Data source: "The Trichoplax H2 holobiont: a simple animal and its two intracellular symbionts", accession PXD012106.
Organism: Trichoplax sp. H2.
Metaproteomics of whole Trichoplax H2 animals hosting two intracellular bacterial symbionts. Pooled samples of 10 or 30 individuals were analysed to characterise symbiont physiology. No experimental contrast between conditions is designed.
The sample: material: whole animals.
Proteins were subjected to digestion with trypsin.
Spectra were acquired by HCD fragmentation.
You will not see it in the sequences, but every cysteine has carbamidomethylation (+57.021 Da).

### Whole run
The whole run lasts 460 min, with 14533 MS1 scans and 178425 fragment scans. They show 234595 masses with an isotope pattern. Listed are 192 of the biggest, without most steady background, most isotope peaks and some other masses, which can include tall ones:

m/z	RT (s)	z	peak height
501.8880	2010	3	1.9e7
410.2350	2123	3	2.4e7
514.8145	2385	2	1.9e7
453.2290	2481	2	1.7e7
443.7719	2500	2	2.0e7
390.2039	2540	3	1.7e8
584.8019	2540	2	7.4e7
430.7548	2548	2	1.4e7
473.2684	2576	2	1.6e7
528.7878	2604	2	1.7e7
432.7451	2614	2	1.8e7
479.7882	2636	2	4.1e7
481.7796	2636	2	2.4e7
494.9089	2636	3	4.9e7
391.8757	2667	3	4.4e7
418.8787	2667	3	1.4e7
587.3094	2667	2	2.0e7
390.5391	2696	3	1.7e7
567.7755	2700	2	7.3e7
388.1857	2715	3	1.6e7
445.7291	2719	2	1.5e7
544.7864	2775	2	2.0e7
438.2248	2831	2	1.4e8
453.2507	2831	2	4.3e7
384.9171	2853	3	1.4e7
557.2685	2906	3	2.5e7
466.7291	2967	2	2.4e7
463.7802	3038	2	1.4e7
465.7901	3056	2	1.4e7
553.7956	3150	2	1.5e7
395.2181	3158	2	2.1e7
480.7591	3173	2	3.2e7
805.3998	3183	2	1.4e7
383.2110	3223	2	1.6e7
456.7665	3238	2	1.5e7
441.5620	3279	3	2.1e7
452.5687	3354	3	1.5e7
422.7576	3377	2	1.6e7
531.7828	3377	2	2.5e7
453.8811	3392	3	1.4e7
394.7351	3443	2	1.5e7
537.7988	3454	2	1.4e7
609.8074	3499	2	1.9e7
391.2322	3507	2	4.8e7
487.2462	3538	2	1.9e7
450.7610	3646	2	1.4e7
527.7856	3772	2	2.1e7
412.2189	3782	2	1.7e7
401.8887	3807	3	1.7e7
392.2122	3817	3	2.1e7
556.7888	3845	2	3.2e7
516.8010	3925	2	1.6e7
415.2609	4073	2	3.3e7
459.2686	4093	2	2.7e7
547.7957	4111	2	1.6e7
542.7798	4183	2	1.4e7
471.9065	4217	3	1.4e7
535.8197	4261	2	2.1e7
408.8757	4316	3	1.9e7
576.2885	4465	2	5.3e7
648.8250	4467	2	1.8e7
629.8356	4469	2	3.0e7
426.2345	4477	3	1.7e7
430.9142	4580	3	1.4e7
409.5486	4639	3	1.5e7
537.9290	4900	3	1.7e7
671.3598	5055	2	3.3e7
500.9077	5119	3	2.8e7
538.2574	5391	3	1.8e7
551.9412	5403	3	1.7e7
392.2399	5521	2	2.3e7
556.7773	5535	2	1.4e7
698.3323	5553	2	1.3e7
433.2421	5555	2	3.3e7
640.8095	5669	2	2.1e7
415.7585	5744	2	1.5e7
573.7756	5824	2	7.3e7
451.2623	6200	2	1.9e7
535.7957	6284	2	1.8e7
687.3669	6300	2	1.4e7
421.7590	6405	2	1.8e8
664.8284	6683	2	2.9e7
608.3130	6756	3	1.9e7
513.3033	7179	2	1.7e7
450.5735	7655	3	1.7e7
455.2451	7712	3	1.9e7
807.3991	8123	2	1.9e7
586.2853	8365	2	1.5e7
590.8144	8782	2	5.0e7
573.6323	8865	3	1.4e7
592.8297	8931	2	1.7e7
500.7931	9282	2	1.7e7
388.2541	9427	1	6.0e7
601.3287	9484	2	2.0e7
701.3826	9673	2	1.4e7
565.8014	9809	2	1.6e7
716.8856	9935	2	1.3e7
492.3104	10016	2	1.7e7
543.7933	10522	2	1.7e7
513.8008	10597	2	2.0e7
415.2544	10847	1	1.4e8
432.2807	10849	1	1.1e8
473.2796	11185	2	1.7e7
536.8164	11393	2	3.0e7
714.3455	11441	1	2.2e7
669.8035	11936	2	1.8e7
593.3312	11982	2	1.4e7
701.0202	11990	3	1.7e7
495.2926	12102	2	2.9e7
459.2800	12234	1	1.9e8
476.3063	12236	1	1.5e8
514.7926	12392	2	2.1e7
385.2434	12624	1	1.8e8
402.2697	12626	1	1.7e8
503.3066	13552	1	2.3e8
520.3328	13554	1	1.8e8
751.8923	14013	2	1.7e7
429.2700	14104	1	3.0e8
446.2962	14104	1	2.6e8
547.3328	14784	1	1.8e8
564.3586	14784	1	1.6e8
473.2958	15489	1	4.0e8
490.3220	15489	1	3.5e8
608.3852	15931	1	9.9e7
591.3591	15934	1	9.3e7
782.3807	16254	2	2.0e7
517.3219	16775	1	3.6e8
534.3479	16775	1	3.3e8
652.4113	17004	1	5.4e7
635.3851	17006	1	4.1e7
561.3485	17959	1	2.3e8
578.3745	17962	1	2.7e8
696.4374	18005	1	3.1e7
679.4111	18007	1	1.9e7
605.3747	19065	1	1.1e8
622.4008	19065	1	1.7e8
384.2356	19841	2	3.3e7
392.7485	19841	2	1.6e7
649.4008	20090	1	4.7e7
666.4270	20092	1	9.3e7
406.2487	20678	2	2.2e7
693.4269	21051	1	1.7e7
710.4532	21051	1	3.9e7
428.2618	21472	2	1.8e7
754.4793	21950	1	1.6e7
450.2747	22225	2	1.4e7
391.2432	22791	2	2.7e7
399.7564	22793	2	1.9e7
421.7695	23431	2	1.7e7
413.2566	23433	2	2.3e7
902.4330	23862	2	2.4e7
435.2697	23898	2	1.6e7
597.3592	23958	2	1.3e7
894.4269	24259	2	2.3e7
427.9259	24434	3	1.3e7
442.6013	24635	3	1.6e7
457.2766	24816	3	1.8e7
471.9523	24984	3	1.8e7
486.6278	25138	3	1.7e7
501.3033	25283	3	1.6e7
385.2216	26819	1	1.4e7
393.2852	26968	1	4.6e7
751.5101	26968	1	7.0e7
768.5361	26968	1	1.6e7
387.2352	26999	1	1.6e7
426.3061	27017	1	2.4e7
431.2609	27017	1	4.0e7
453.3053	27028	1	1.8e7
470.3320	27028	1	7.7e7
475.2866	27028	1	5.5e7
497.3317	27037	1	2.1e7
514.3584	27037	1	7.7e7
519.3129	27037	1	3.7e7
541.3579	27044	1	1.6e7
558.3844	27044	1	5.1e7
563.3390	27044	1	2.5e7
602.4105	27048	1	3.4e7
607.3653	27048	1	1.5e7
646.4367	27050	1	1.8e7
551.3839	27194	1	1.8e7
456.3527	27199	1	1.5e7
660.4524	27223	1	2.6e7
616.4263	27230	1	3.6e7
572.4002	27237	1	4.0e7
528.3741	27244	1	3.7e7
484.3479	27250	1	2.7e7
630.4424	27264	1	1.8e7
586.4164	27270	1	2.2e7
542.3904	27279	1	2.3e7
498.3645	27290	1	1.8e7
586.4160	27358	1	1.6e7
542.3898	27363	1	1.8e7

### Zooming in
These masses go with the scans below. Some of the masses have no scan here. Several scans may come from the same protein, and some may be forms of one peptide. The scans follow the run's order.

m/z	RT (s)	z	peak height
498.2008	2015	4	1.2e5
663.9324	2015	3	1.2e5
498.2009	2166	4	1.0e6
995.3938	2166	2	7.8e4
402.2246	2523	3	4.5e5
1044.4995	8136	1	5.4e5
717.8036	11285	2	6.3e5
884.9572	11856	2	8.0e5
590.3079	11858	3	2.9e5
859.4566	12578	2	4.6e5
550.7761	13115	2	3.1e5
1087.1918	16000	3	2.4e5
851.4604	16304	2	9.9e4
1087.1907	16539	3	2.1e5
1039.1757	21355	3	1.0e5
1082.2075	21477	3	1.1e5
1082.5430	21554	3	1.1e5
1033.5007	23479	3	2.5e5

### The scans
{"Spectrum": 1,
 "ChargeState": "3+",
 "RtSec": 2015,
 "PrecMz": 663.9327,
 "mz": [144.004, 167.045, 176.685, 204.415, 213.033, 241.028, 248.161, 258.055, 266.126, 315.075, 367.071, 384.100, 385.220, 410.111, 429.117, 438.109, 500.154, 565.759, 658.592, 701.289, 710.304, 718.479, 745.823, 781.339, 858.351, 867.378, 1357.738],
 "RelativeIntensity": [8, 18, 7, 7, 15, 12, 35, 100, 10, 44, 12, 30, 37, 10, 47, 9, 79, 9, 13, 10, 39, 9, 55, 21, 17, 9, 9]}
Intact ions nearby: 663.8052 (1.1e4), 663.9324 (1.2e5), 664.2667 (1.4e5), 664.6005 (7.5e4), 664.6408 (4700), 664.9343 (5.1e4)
Leading candidate: CN[Ammonia-loss]GNAACESHDKYDHTK (70%) or CNGN[Ammonia-loss]AACESHDKYDHTK (5%)
Peak identities (top candidate):
y2	248.161
y3	385.220
y9^2	565.759
y11^2	710.304
y12^2	745.823
y13^2	781.339
b2	258.055
b3	315.075
b4	429.117
b5	500.154
y11-H2O^2	701.289
y15-NH3^2	858.351
b2-NH3	241.028

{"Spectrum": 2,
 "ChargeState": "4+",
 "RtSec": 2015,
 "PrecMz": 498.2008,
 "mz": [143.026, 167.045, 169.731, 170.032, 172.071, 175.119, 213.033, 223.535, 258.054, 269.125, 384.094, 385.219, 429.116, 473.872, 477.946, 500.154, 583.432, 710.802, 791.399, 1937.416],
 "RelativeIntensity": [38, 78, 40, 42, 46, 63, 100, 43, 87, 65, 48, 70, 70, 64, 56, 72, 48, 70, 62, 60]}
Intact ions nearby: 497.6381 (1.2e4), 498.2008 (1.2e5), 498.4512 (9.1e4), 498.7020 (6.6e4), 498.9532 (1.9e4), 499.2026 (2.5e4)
Leading candidate: CN[Ammonia-loss]GNAACESHDKYDHTK (30%) or CNGN[Ammonia-loss]AACESHDKYDHTK (5%)
Peak identities (top candidate):
y3	385.219
y6	791.399
y11^3	473.872
b2	258.054
b4	429.116
b5	500.154

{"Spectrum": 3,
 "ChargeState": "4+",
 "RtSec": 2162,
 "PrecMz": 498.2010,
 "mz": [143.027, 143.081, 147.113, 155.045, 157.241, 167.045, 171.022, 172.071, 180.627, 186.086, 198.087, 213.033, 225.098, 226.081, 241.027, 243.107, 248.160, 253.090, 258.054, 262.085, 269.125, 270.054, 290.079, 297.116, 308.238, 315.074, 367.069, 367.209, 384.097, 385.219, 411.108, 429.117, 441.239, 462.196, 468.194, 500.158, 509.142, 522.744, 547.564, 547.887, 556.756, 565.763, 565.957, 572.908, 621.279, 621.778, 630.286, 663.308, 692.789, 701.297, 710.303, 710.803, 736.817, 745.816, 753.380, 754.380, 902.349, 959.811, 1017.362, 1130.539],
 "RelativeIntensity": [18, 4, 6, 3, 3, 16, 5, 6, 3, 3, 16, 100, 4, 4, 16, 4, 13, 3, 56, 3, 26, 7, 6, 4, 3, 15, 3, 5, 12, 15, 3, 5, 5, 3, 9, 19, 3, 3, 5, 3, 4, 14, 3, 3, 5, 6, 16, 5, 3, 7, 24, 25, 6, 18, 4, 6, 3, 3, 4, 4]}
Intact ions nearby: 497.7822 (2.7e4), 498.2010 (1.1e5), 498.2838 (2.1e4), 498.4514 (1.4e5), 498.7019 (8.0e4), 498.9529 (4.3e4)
Leading candidate: CN[Ammonia-loss]GNAACESHDKYDHTK (75%)
Peak identities:
y1	147.113
y2	248.160
y3	385.219
y5	663.308
y9^2	565.763
y10^2	630.286
y11^2	710.303
y12^2	745.816
b2	258.054
b3	315.074
b4	429.117
b5	500.158
y3-H2O	367.209
y9-H2O^2	556.756
y10-H2O^2	621.279
y10-NH3^2	621.778
y11-H2O^2	701.297
y12-H2O^2	736.817
b2-NH3	241.027
b4-H2O	411.108
int(AA)	143.081
int(N[Ammonia-loss]G)	155.045
int(GN)	172.071
int(NA)	186.086
int(SH)	225.098
int(GNA)	243.107
int(CE-CO)	262.085
int(CE)	290.079
y11^2 iso1	710.803

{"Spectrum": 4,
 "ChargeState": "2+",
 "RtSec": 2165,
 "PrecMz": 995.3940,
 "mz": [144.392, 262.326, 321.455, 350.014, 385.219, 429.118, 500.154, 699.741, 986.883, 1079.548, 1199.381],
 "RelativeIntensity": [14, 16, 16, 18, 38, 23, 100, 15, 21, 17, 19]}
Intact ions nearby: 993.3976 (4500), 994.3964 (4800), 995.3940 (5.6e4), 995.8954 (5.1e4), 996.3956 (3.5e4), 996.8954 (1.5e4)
Leading candidate: CN[Ammonia-loss]GNAACESHDKYDHTK (20%) or CNGN[Ammonia-loss]AACESHDKYDHTK (20%)
Peak identities (top candidate):
y3	385.219
b4	429.118
b5	500.154
b11	1199.381
p-NH3^2	986.883

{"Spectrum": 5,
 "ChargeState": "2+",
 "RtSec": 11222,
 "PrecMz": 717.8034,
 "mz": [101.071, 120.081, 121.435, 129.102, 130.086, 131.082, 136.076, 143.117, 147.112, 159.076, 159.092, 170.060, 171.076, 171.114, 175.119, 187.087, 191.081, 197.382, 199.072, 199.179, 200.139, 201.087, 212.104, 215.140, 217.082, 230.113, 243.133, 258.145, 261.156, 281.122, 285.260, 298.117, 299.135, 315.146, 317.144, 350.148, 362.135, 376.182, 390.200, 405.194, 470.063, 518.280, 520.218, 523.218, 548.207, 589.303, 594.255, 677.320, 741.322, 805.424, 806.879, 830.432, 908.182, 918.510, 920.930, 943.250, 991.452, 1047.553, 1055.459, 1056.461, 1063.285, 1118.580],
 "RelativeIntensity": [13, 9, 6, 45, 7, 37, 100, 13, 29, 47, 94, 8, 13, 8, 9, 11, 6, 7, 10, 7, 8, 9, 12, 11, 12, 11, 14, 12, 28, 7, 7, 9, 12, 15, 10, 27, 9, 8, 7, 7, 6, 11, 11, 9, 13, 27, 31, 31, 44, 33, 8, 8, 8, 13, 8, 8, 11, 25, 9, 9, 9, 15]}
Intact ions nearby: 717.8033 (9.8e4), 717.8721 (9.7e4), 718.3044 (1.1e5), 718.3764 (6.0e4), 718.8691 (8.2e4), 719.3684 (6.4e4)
Leading candidate: ESYWQFAM[Oxidation]DGGK (99%)
Peak identities:
y1	147.112
y3	261.156
y4	376.182
y5	523.218
y6	594.255
y7	741.322
y9	1055.459
b2	217.082
y1-H2O	129.102
y1-NH3	130.086
y7-CH4SO	677.320
b2-H2O	199.072
b3-H2O	362.135
immonium Q	101.071
immonium F	120.081
immonium Y	136.076
immonium W	159.092
y9 iso1	1056.461

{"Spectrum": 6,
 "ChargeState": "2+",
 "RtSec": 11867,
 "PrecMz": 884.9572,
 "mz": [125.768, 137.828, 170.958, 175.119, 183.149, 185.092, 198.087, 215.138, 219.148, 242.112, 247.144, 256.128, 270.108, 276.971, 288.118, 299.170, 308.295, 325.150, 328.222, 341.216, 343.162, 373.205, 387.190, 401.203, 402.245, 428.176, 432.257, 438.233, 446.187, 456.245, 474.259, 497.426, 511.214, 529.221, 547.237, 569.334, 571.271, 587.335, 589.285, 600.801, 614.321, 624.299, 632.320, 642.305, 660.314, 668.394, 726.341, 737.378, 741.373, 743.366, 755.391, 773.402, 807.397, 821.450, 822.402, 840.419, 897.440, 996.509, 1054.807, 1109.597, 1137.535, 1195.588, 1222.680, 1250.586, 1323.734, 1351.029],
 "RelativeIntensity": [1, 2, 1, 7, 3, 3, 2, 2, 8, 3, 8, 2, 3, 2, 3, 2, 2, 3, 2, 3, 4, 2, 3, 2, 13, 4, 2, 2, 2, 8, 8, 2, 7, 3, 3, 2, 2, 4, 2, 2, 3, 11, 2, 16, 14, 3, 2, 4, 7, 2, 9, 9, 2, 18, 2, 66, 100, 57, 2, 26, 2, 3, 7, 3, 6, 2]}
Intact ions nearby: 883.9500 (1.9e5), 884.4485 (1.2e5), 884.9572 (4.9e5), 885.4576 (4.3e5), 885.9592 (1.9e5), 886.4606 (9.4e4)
Leading candidate: ADTGTTLIVGPPEDVQR (99%)
Peak identities:
y1	175.119
y3	402.245
y6	743.366
y7	840.419
y8	897.440
y9	996.509
y10	1109.597
y11	1222.680
y12	1323.734
b3	288.118
b5	446.187
b6	547.237
b7	660.314
b8	773.402
y6-NH3	726.341
y7-H2O	822.402
b3-H2O	270.108
b5-H2O	428.176
b6-H2O	529.221
b7-H2O	642.305
b8-H2O	755.391
a7	632.320
int(TL)	215.138
int(TLI)	328.222
int(DVQ)	343.162
int(GTTL)	373.205

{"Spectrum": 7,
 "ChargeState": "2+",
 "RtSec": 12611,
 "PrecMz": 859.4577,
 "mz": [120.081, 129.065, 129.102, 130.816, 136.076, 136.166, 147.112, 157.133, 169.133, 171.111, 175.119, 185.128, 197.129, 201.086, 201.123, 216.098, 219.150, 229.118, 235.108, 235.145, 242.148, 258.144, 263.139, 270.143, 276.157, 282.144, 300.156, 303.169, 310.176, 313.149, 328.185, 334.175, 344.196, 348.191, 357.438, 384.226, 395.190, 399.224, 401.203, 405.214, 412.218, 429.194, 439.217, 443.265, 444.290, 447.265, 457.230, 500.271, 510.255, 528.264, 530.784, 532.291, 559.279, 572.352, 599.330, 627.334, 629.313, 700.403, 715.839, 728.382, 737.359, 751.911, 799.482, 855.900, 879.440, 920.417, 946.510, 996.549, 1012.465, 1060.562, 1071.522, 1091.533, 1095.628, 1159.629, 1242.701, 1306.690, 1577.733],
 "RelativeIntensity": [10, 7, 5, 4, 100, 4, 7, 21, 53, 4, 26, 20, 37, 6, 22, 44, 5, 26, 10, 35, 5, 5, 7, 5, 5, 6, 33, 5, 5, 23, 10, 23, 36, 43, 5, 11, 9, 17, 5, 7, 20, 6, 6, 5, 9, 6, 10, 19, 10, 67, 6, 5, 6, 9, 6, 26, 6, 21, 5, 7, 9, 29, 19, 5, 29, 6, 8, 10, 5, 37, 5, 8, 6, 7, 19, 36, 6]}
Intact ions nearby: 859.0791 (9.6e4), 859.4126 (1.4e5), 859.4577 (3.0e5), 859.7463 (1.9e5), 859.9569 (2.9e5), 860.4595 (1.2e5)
Leading candidate: TNPVFVNM[Oxidation]VQQGLVR (99%)
Peak identities:
y1	175.119
y4	444.290
y5	572.352
y6	700.403
y7	799.482
y8	946.510
y9	1060.562
y9^2	530.784
y10	1159.629
y11	1306.690
y13^2	751.911
b2	216.098
b3	313.149
b4	412.218
b5	559.279
y10-CH4SO	1095.628
y11-CH4SO	1242.701
b4-NH3	395.190
a4	384.226
int(PVF)	344.196
int(PVFV)	443.265
immonium F	120.081

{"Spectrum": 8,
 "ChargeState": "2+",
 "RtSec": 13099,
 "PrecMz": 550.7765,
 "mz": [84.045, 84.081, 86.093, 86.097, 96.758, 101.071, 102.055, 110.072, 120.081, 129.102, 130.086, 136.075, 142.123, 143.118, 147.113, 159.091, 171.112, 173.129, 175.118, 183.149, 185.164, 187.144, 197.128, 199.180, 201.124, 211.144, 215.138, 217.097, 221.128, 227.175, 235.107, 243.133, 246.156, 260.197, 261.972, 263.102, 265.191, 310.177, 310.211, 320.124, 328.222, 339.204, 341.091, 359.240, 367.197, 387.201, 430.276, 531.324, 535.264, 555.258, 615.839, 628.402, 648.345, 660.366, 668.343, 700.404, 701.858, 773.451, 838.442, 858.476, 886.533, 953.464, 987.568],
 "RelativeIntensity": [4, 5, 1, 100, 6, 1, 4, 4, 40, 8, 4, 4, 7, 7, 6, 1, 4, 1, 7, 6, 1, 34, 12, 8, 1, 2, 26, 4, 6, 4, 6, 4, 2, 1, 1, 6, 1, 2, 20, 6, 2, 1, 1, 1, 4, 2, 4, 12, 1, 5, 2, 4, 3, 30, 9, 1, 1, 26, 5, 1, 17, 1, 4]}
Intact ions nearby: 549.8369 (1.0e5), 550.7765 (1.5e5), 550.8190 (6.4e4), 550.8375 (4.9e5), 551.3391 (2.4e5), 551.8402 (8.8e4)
Leading candidate: FDGILGMGYK (99%)
Peak identities:
y1	147.113
y2	310.177
y3	367.197
y5	555.258
y6	668.343
y8	838.442
y9	953.464
b2	263.102
b3	320.124
y1-H2O	129.102
y1-NH3	130.086
a2	235.107
immonium K-NH3	84.081
immonium L/I	86.097
immonium F	120.081
immonium Y	136.075
Likely interfering peptide: ITILETALAR, charge 2, m/z 550.84; its peaks: y1 175.118, b2 215.138, y2 246.156, b3 328.222, y3 359.240, y4 430.276, y5 531.324, y6 660.366, y7 773.451, y8 886.533

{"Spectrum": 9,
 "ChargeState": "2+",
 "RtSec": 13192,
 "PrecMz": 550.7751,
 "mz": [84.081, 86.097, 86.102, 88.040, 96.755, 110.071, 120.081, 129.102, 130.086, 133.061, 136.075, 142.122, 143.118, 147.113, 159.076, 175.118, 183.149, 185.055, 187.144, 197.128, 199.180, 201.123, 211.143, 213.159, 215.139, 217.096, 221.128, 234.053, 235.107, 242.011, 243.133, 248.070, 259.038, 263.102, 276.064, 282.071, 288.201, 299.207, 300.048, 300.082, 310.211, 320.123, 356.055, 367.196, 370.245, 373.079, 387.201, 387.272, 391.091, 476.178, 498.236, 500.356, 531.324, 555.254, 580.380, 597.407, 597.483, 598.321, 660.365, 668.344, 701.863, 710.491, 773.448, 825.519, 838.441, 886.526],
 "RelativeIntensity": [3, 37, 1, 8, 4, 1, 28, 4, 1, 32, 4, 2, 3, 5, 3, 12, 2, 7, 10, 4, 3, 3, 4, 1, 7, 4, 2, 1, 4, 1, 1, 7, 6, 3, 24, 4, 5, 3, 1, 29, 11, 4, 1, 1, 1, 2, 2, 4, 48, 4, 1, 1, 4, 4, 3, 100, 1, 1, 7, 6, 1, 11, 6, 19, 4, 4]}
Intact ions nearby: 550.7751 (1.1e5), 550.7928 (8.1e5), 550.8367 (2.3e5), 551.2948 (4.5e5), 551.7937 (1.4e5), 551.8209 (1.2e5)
The same precursor as scan 8, but 2 min later. Shared peaks include scan 8's b2, b3, y1, y3, y5, y6 and y8.
Leading candidate: FDGILGMGYK (99%)
Peak identities:
y1	147.113
y3	367.196
y4	498.236
y5	555.254
y6	668.344
y8	838.441
b2	263.102
b3	320.123
y1-H2O	129.102
y1-NH3	130.086
a2	235.107
immonium K-NH3	84.081
immonium L/I	86.097
immonium D	88.040
immonium F	120.081
immonium Y	136.075
Likely interfering peptide: DCDIPIVIR, charge 2, m/z 550.79; its peaks: y1 175.118, b2 276.064, y2 288.201, y3 387.272, b3 391.091, y4 500.356, y5 597.407, y6 710.491, y7 825.519

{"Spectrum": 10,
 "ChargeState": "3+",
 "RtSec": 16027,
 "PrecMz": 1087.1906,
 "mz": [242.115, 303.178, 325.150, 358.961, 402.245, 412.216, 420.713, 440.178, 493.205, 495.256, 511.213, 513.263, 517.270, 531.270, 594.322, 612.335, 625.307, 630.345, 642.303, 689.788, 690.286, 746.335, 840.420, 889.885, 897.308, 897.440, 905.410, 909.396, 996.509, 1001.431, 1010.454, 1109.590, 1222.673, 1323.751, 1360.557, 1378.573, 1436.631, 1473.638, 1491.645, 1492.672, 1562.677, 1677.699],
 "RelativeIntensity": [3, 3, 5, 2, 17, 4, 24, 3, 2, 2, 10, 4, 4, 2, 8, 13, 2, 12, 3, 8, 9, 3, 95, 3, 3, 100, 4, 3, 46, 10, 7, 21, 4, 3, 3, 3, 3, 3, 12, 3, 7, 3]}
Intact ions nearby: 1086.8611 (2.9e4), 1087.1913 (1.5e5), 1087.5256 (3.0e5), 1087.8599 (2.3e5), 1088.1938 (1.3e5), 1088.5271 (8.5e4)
Against scan 6, the neutral mass is about 1490.65 Da heavier. The peaks in common include scan 6's y3, y7, y8, y9, y10 and y11.
Leading candidate: VATGTTVCN[Deamidated]GGCQAIADTGTTLIVGPPEDVQR (95%)
Peak identities:
y2	303.178
y3	402.245
y4	517.270
y7	840.420
y7^2	420.713
y8	897.440
y9	996.509
y10	1109.590
y11	1222.673
b6	531.270
b7	630.345
b9	905.410
b14	1378.573
b15	1491.645
b16	1562.677
b17	1677.699
b5-H2O	412.216
b6-H2O	513.263
b7-H2O	612.335
b11-H2O	1001.431
b14-H2O	1360.557
b15-H2O	1473.638

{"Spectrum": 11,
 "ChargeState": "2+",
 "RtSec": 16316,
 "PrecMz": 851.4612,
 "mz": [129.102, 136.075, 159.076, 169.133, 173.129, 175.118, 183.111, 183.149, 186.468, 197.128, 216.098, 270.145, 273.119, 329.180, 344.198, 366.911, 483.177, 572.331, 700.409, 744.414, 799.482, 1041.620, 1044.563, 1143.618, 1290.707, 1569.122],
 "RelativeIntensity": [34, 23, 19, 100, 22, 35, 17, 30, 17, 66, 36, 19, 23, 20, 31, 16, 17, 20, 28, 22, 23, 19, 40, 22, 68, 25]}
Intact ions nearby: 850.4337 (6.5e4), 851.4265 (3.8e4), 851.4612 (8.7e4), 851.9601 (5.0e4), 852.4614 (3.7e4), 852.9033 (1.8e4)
Relative to scan 7, the neutral mass is about 15.99 Da lighter. Recurring here: scan 7's b2, y1, y6 and y7. Shifted by that mass: scan 7's y9 to 1044.563, y10 to 1143.618, y11 to 1290.707.
Leading candidate: TNPVFVNMVQQGLVR (99%)
Peak identities:
y1	175.118
y6	700.409
y7	799.482
y9	1044.563
y10	1143.618
y11	1290.707
b2	216.098
int(PVF)	344.198

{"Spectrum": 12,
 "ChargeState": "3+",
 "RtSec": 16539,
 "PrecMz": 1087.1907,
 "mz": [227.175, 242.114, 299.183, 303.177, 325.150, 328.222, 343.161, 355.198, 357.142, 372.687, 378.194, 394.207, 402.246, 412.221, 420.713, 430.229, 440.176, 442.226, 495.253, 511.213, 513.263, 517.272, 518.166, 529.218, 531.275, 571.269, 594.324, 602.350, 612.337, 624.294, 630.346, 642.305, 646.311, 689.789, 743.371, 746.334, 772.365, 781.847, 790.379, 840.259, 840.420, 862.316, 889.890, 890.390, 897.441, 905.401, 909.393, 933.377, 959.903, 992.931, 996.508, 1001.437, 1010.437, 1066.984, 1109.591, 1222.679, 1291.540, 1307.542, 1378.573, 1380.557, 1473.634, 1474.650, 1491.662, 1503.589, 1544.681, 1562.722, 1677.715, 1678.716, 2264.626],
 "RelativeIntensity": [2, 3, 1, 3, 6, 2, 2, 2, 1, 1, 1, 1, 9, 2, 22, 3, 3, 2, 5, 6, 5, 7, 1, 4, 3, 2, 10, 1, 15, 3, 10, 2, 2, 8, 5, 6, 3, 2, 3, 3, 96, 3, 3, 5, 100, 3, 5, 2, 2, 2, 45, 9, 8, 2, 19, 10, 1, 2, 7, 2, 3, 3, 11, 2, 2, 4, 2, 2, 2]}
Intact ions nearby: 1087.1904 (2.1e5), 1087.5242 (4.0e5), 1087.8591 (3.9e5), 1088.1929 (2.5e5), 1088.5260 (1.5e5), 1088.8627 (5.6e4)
Same precursor as scan 10, but 9 min later. Recurring here: scan 10's y3, y4, y7, y7^2, y8, y9, y10 and y11.
Leading candidate: VATGTTVCN[Deamidated]GGCQAIADTGTTLIVGPPEDVQR (98%)
Peak identities:
y2	303.177
y3	402.246
y4	517.272
y5	646.311
y6	743.371
y7	840.420
y7^2	420.713
y8	897.441
y9	996.508
y10	1109.591
y11	1222.679
b5	430.229
b6	531.275
b7	630.346
b8	790.379
b9	905.401
b13	1307.542
b14	1378.573
b15	1491.662
b17	1677.715
b5-H2O	412.221
b6-H2O	513.263
b7-H2O	612.337
b8-H2O	772.365
b11-H2O	1001.437
b15-H2O	1473.634
b16-H2O	1544.681
a7	602.350
int(LI)	227.175
int(TLI)	328.222
int(DVQ)	343.161
b15-H2O iso1	1474.650
b17 iso1	1678.716

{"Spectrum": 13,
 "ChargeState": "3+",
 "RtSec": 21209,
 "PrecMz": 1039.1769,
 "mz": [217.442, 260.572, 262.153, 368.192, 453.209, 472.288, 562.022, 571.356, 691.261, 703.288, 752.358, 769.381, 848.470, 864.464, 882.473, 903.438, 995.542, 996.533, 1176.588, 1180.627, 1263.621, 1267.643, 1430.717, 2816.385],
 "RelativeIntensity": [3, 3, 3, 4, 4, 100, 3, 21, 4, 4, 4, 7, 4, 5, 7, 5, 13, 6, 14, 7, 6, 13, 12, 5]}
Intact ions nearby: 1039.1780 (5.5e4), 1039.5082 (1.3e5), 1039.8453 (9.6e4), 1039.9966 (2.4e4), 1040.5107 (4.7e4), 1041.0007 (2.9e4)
Leading candidate: QGGAVGGELILGGSDPNYYSGQFNYVPLSR (90%)
Peak identities:
y2	262.153
y4	472.288
y5	571.356
y7	848.470
y10	1180.627
y11	1267.643
y12	1430.717
b9	769.381
b10	882.473
b11	995.542
b6-NH3	453.209
b9-NH3	752.358
b10-H2O	864.464

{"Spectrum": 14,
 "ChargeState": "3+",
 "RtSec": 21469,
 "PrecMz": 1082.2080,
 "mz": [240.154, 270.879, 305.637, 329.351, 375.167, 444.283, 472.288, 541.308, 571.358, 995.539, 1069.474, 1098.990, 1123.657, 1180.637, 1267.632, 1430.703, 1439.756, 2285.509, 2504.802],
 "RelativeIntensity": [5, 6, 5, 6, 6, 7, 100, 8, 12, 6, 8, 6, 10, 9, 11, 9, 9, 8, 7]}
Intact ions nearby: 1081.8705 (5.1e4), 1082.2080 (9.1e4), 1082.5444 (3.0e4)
Leading candidate: KQGGAVGGELILGGSDPNYYSGQFNYVPLSR as its M+1 isotope (90%)
Peak identities:
y4	472.288
y5	571.358
y8	995.539
y11	1267.632
y12	1430.703
b6	541.308
b12	1123.657
b16	1439.756
int(PNY)	375.167

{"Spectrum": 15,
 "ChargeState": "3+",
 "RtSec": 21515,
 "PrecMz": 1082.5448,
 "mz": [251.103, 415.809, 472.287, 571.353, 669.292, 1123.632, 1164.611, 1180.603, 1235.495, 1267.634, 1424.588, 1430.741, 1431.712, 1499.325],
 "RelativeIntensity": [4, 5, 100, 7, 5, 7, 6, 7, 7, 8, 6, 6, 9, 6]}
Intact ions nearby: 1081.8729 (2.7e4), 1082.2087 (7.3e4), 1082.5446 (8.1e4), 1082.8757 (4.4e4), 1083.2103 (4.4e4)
Leading candidate: KQGGAVGGELILGGSDPNYYSGQFNYVPLSR as its M+2 isotope (60%)
Peak identities:
y4	472.287
y5	571.353
y10	1180.603
y11	1267.634
b12	1123.632
int(YS)	251.103

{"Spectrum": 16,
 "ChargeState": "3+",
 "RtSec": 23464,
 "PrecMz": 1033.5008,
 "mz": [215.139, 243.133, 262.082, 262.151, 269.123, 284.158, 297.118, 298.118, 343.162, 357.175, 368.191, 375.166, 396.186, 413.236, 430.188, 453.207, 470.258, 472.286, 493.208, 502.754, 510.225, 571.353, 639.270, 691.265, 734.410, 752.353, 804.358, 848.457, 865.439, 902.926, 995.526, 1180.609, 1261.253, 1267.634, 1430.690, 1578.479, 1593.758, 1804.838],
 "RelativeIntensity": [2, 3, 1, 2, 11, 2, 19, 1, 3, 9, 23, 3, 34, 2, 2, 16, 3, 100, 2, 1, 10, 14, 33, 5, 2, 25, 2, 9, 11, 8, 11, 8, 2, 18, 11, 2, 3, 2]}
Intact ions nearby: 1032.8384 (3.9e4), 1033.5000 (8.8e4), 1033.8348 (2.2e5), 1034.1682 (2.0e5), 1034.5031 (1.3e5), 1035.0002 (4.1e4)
Relative to scan 13, this peptide measures about 17.03 Da lighter. The peaks in common include that scan's y2, y4, y5, y7, y10, y11 and y12. Moved by the same mass: that scan's b9 to 752.353, b10 to 865.439.
Leading candidate: [Gln->pyro-Glu]-QGGAVGGELILGGSDPNYYSGQFNYVPLSR (99%)
Peak identities:
y2	262.151
y4	472.286
y5	571.353
y6	734.410
y7	848.457
y8	995.526
y10	1180.609
y11	1267.634
y12	1430.690
y13	1593.758
y15	1804.838
y15^2	902.926
b4	297.118
b5	396.186
b6	453.207
b7	510.225
b8	639.270
b9	752.353
b10	865.439
b7-NH3	493.208
a4	269.123
a5	368.191
int(EL-CO)	215.139
int(EL)	243.133
int(VGGE)	343.162
int(GGEL)	357.175
int(PNY)	375.166
int(GELI)	413.236

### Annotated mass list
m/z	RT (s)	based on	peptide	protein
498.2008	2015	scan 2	CN[Ammonia-loss]GNAACESHDKYDHTK (only a guess)	Peptidase A1 domain-containing protein (B3RK44), if the peptide is right
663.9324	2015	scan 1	CN[Ammonia-loss]GNAACESHDKYDHTK (uncertain)	Peptidase A1 domain-containing protein (B3RK44), if the peptide is right
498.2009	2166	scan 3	CN[Ammonia-loss]GNAACESHDKYDHTK (uncertain)	Peptidase A1 domain-containing protein (B3RK44), if the peptide is right
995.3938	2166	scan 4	CN[Ammonia-loss]GNAACESHDKYDHTK (only a guess)	Peptidase A1 domain-containing protein (B3RK44), if the peptide is right
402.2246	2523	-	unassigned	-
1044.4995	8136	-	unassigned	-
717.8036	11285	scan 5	ESYWQFAM[Oxidation]DGGK	Peptidase A1 domain-containing protein (B3RK44)
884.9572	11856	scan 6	ADTGTTLIVGPPEDVQR	Peptidase A1 domain-containing protein (B3RK44)
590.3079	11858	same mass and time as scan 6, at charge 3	ADTGTTLIVGPPEDVQR	Peptidase A1 domain-containing protein (B3RK44)
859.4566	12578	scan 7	TNPVFVNM[Oxidation]VQQGLVR	Peptidase A1 domain-containing protein (B3RK44)
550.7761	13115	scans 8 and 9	FDGILGMGYK	Peptidase A1 domain-containing protein (B3RK44)
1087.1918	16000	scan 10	VATGTTVCN[Deamidated]GGCQAIADTGTTLIVGPPEDVQR	Peptidase A1 domain-containing protein (B3RK44)
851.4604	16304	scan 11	TNPVFVNMVQQGLVR	Peptidase A1 domain-containing protein (B3RK44)
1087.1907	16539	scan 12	VATGTTVCN[Deamidated]GGCQAIADTGTTLIVGPPEDVQR	Peptidase A1 domain-containing protein (B3RK44)
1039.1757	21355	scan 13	QGGAVGGELILGGSDPNYYSGQFNYVPLSR	Peptidase A1 domain-containing protein (B3RK44)
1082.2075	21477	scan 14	KQGGAVGGELILGGSDPNYYSGQFNYVPLSR as its M+1 isotope	Peptidase A1 domain-containing protein (B3RK44)
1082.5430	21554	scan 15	KQGGAVGGELILGGSDPNYYSGQFNYVPLSR as its M+2 isotope (uncertain)	Peptidase A1 domain-containing protein (B3RK44), if the peptide is right
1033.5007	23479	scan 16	[Gln->pyro-Glu]-QGGAVGGELILGGSDPNYYSGQFNYVPLSR	Peptidase A1 domain-containing protein (B3RK44)

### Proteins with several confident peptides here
- Scans 5, 6, 7, 8, 9, 10, 11, 12, 13, 14 and 16: 7 peptides of Peptidase A1 domain-containing protein (TRIADDRAFT_36922, B3RK44, Trichoplax adhaerens). These scans cover residues 171-180, 187-201 and 212-286 of its 383 residues. Scans 1, 2, 3, 4 and 15 may belong here too.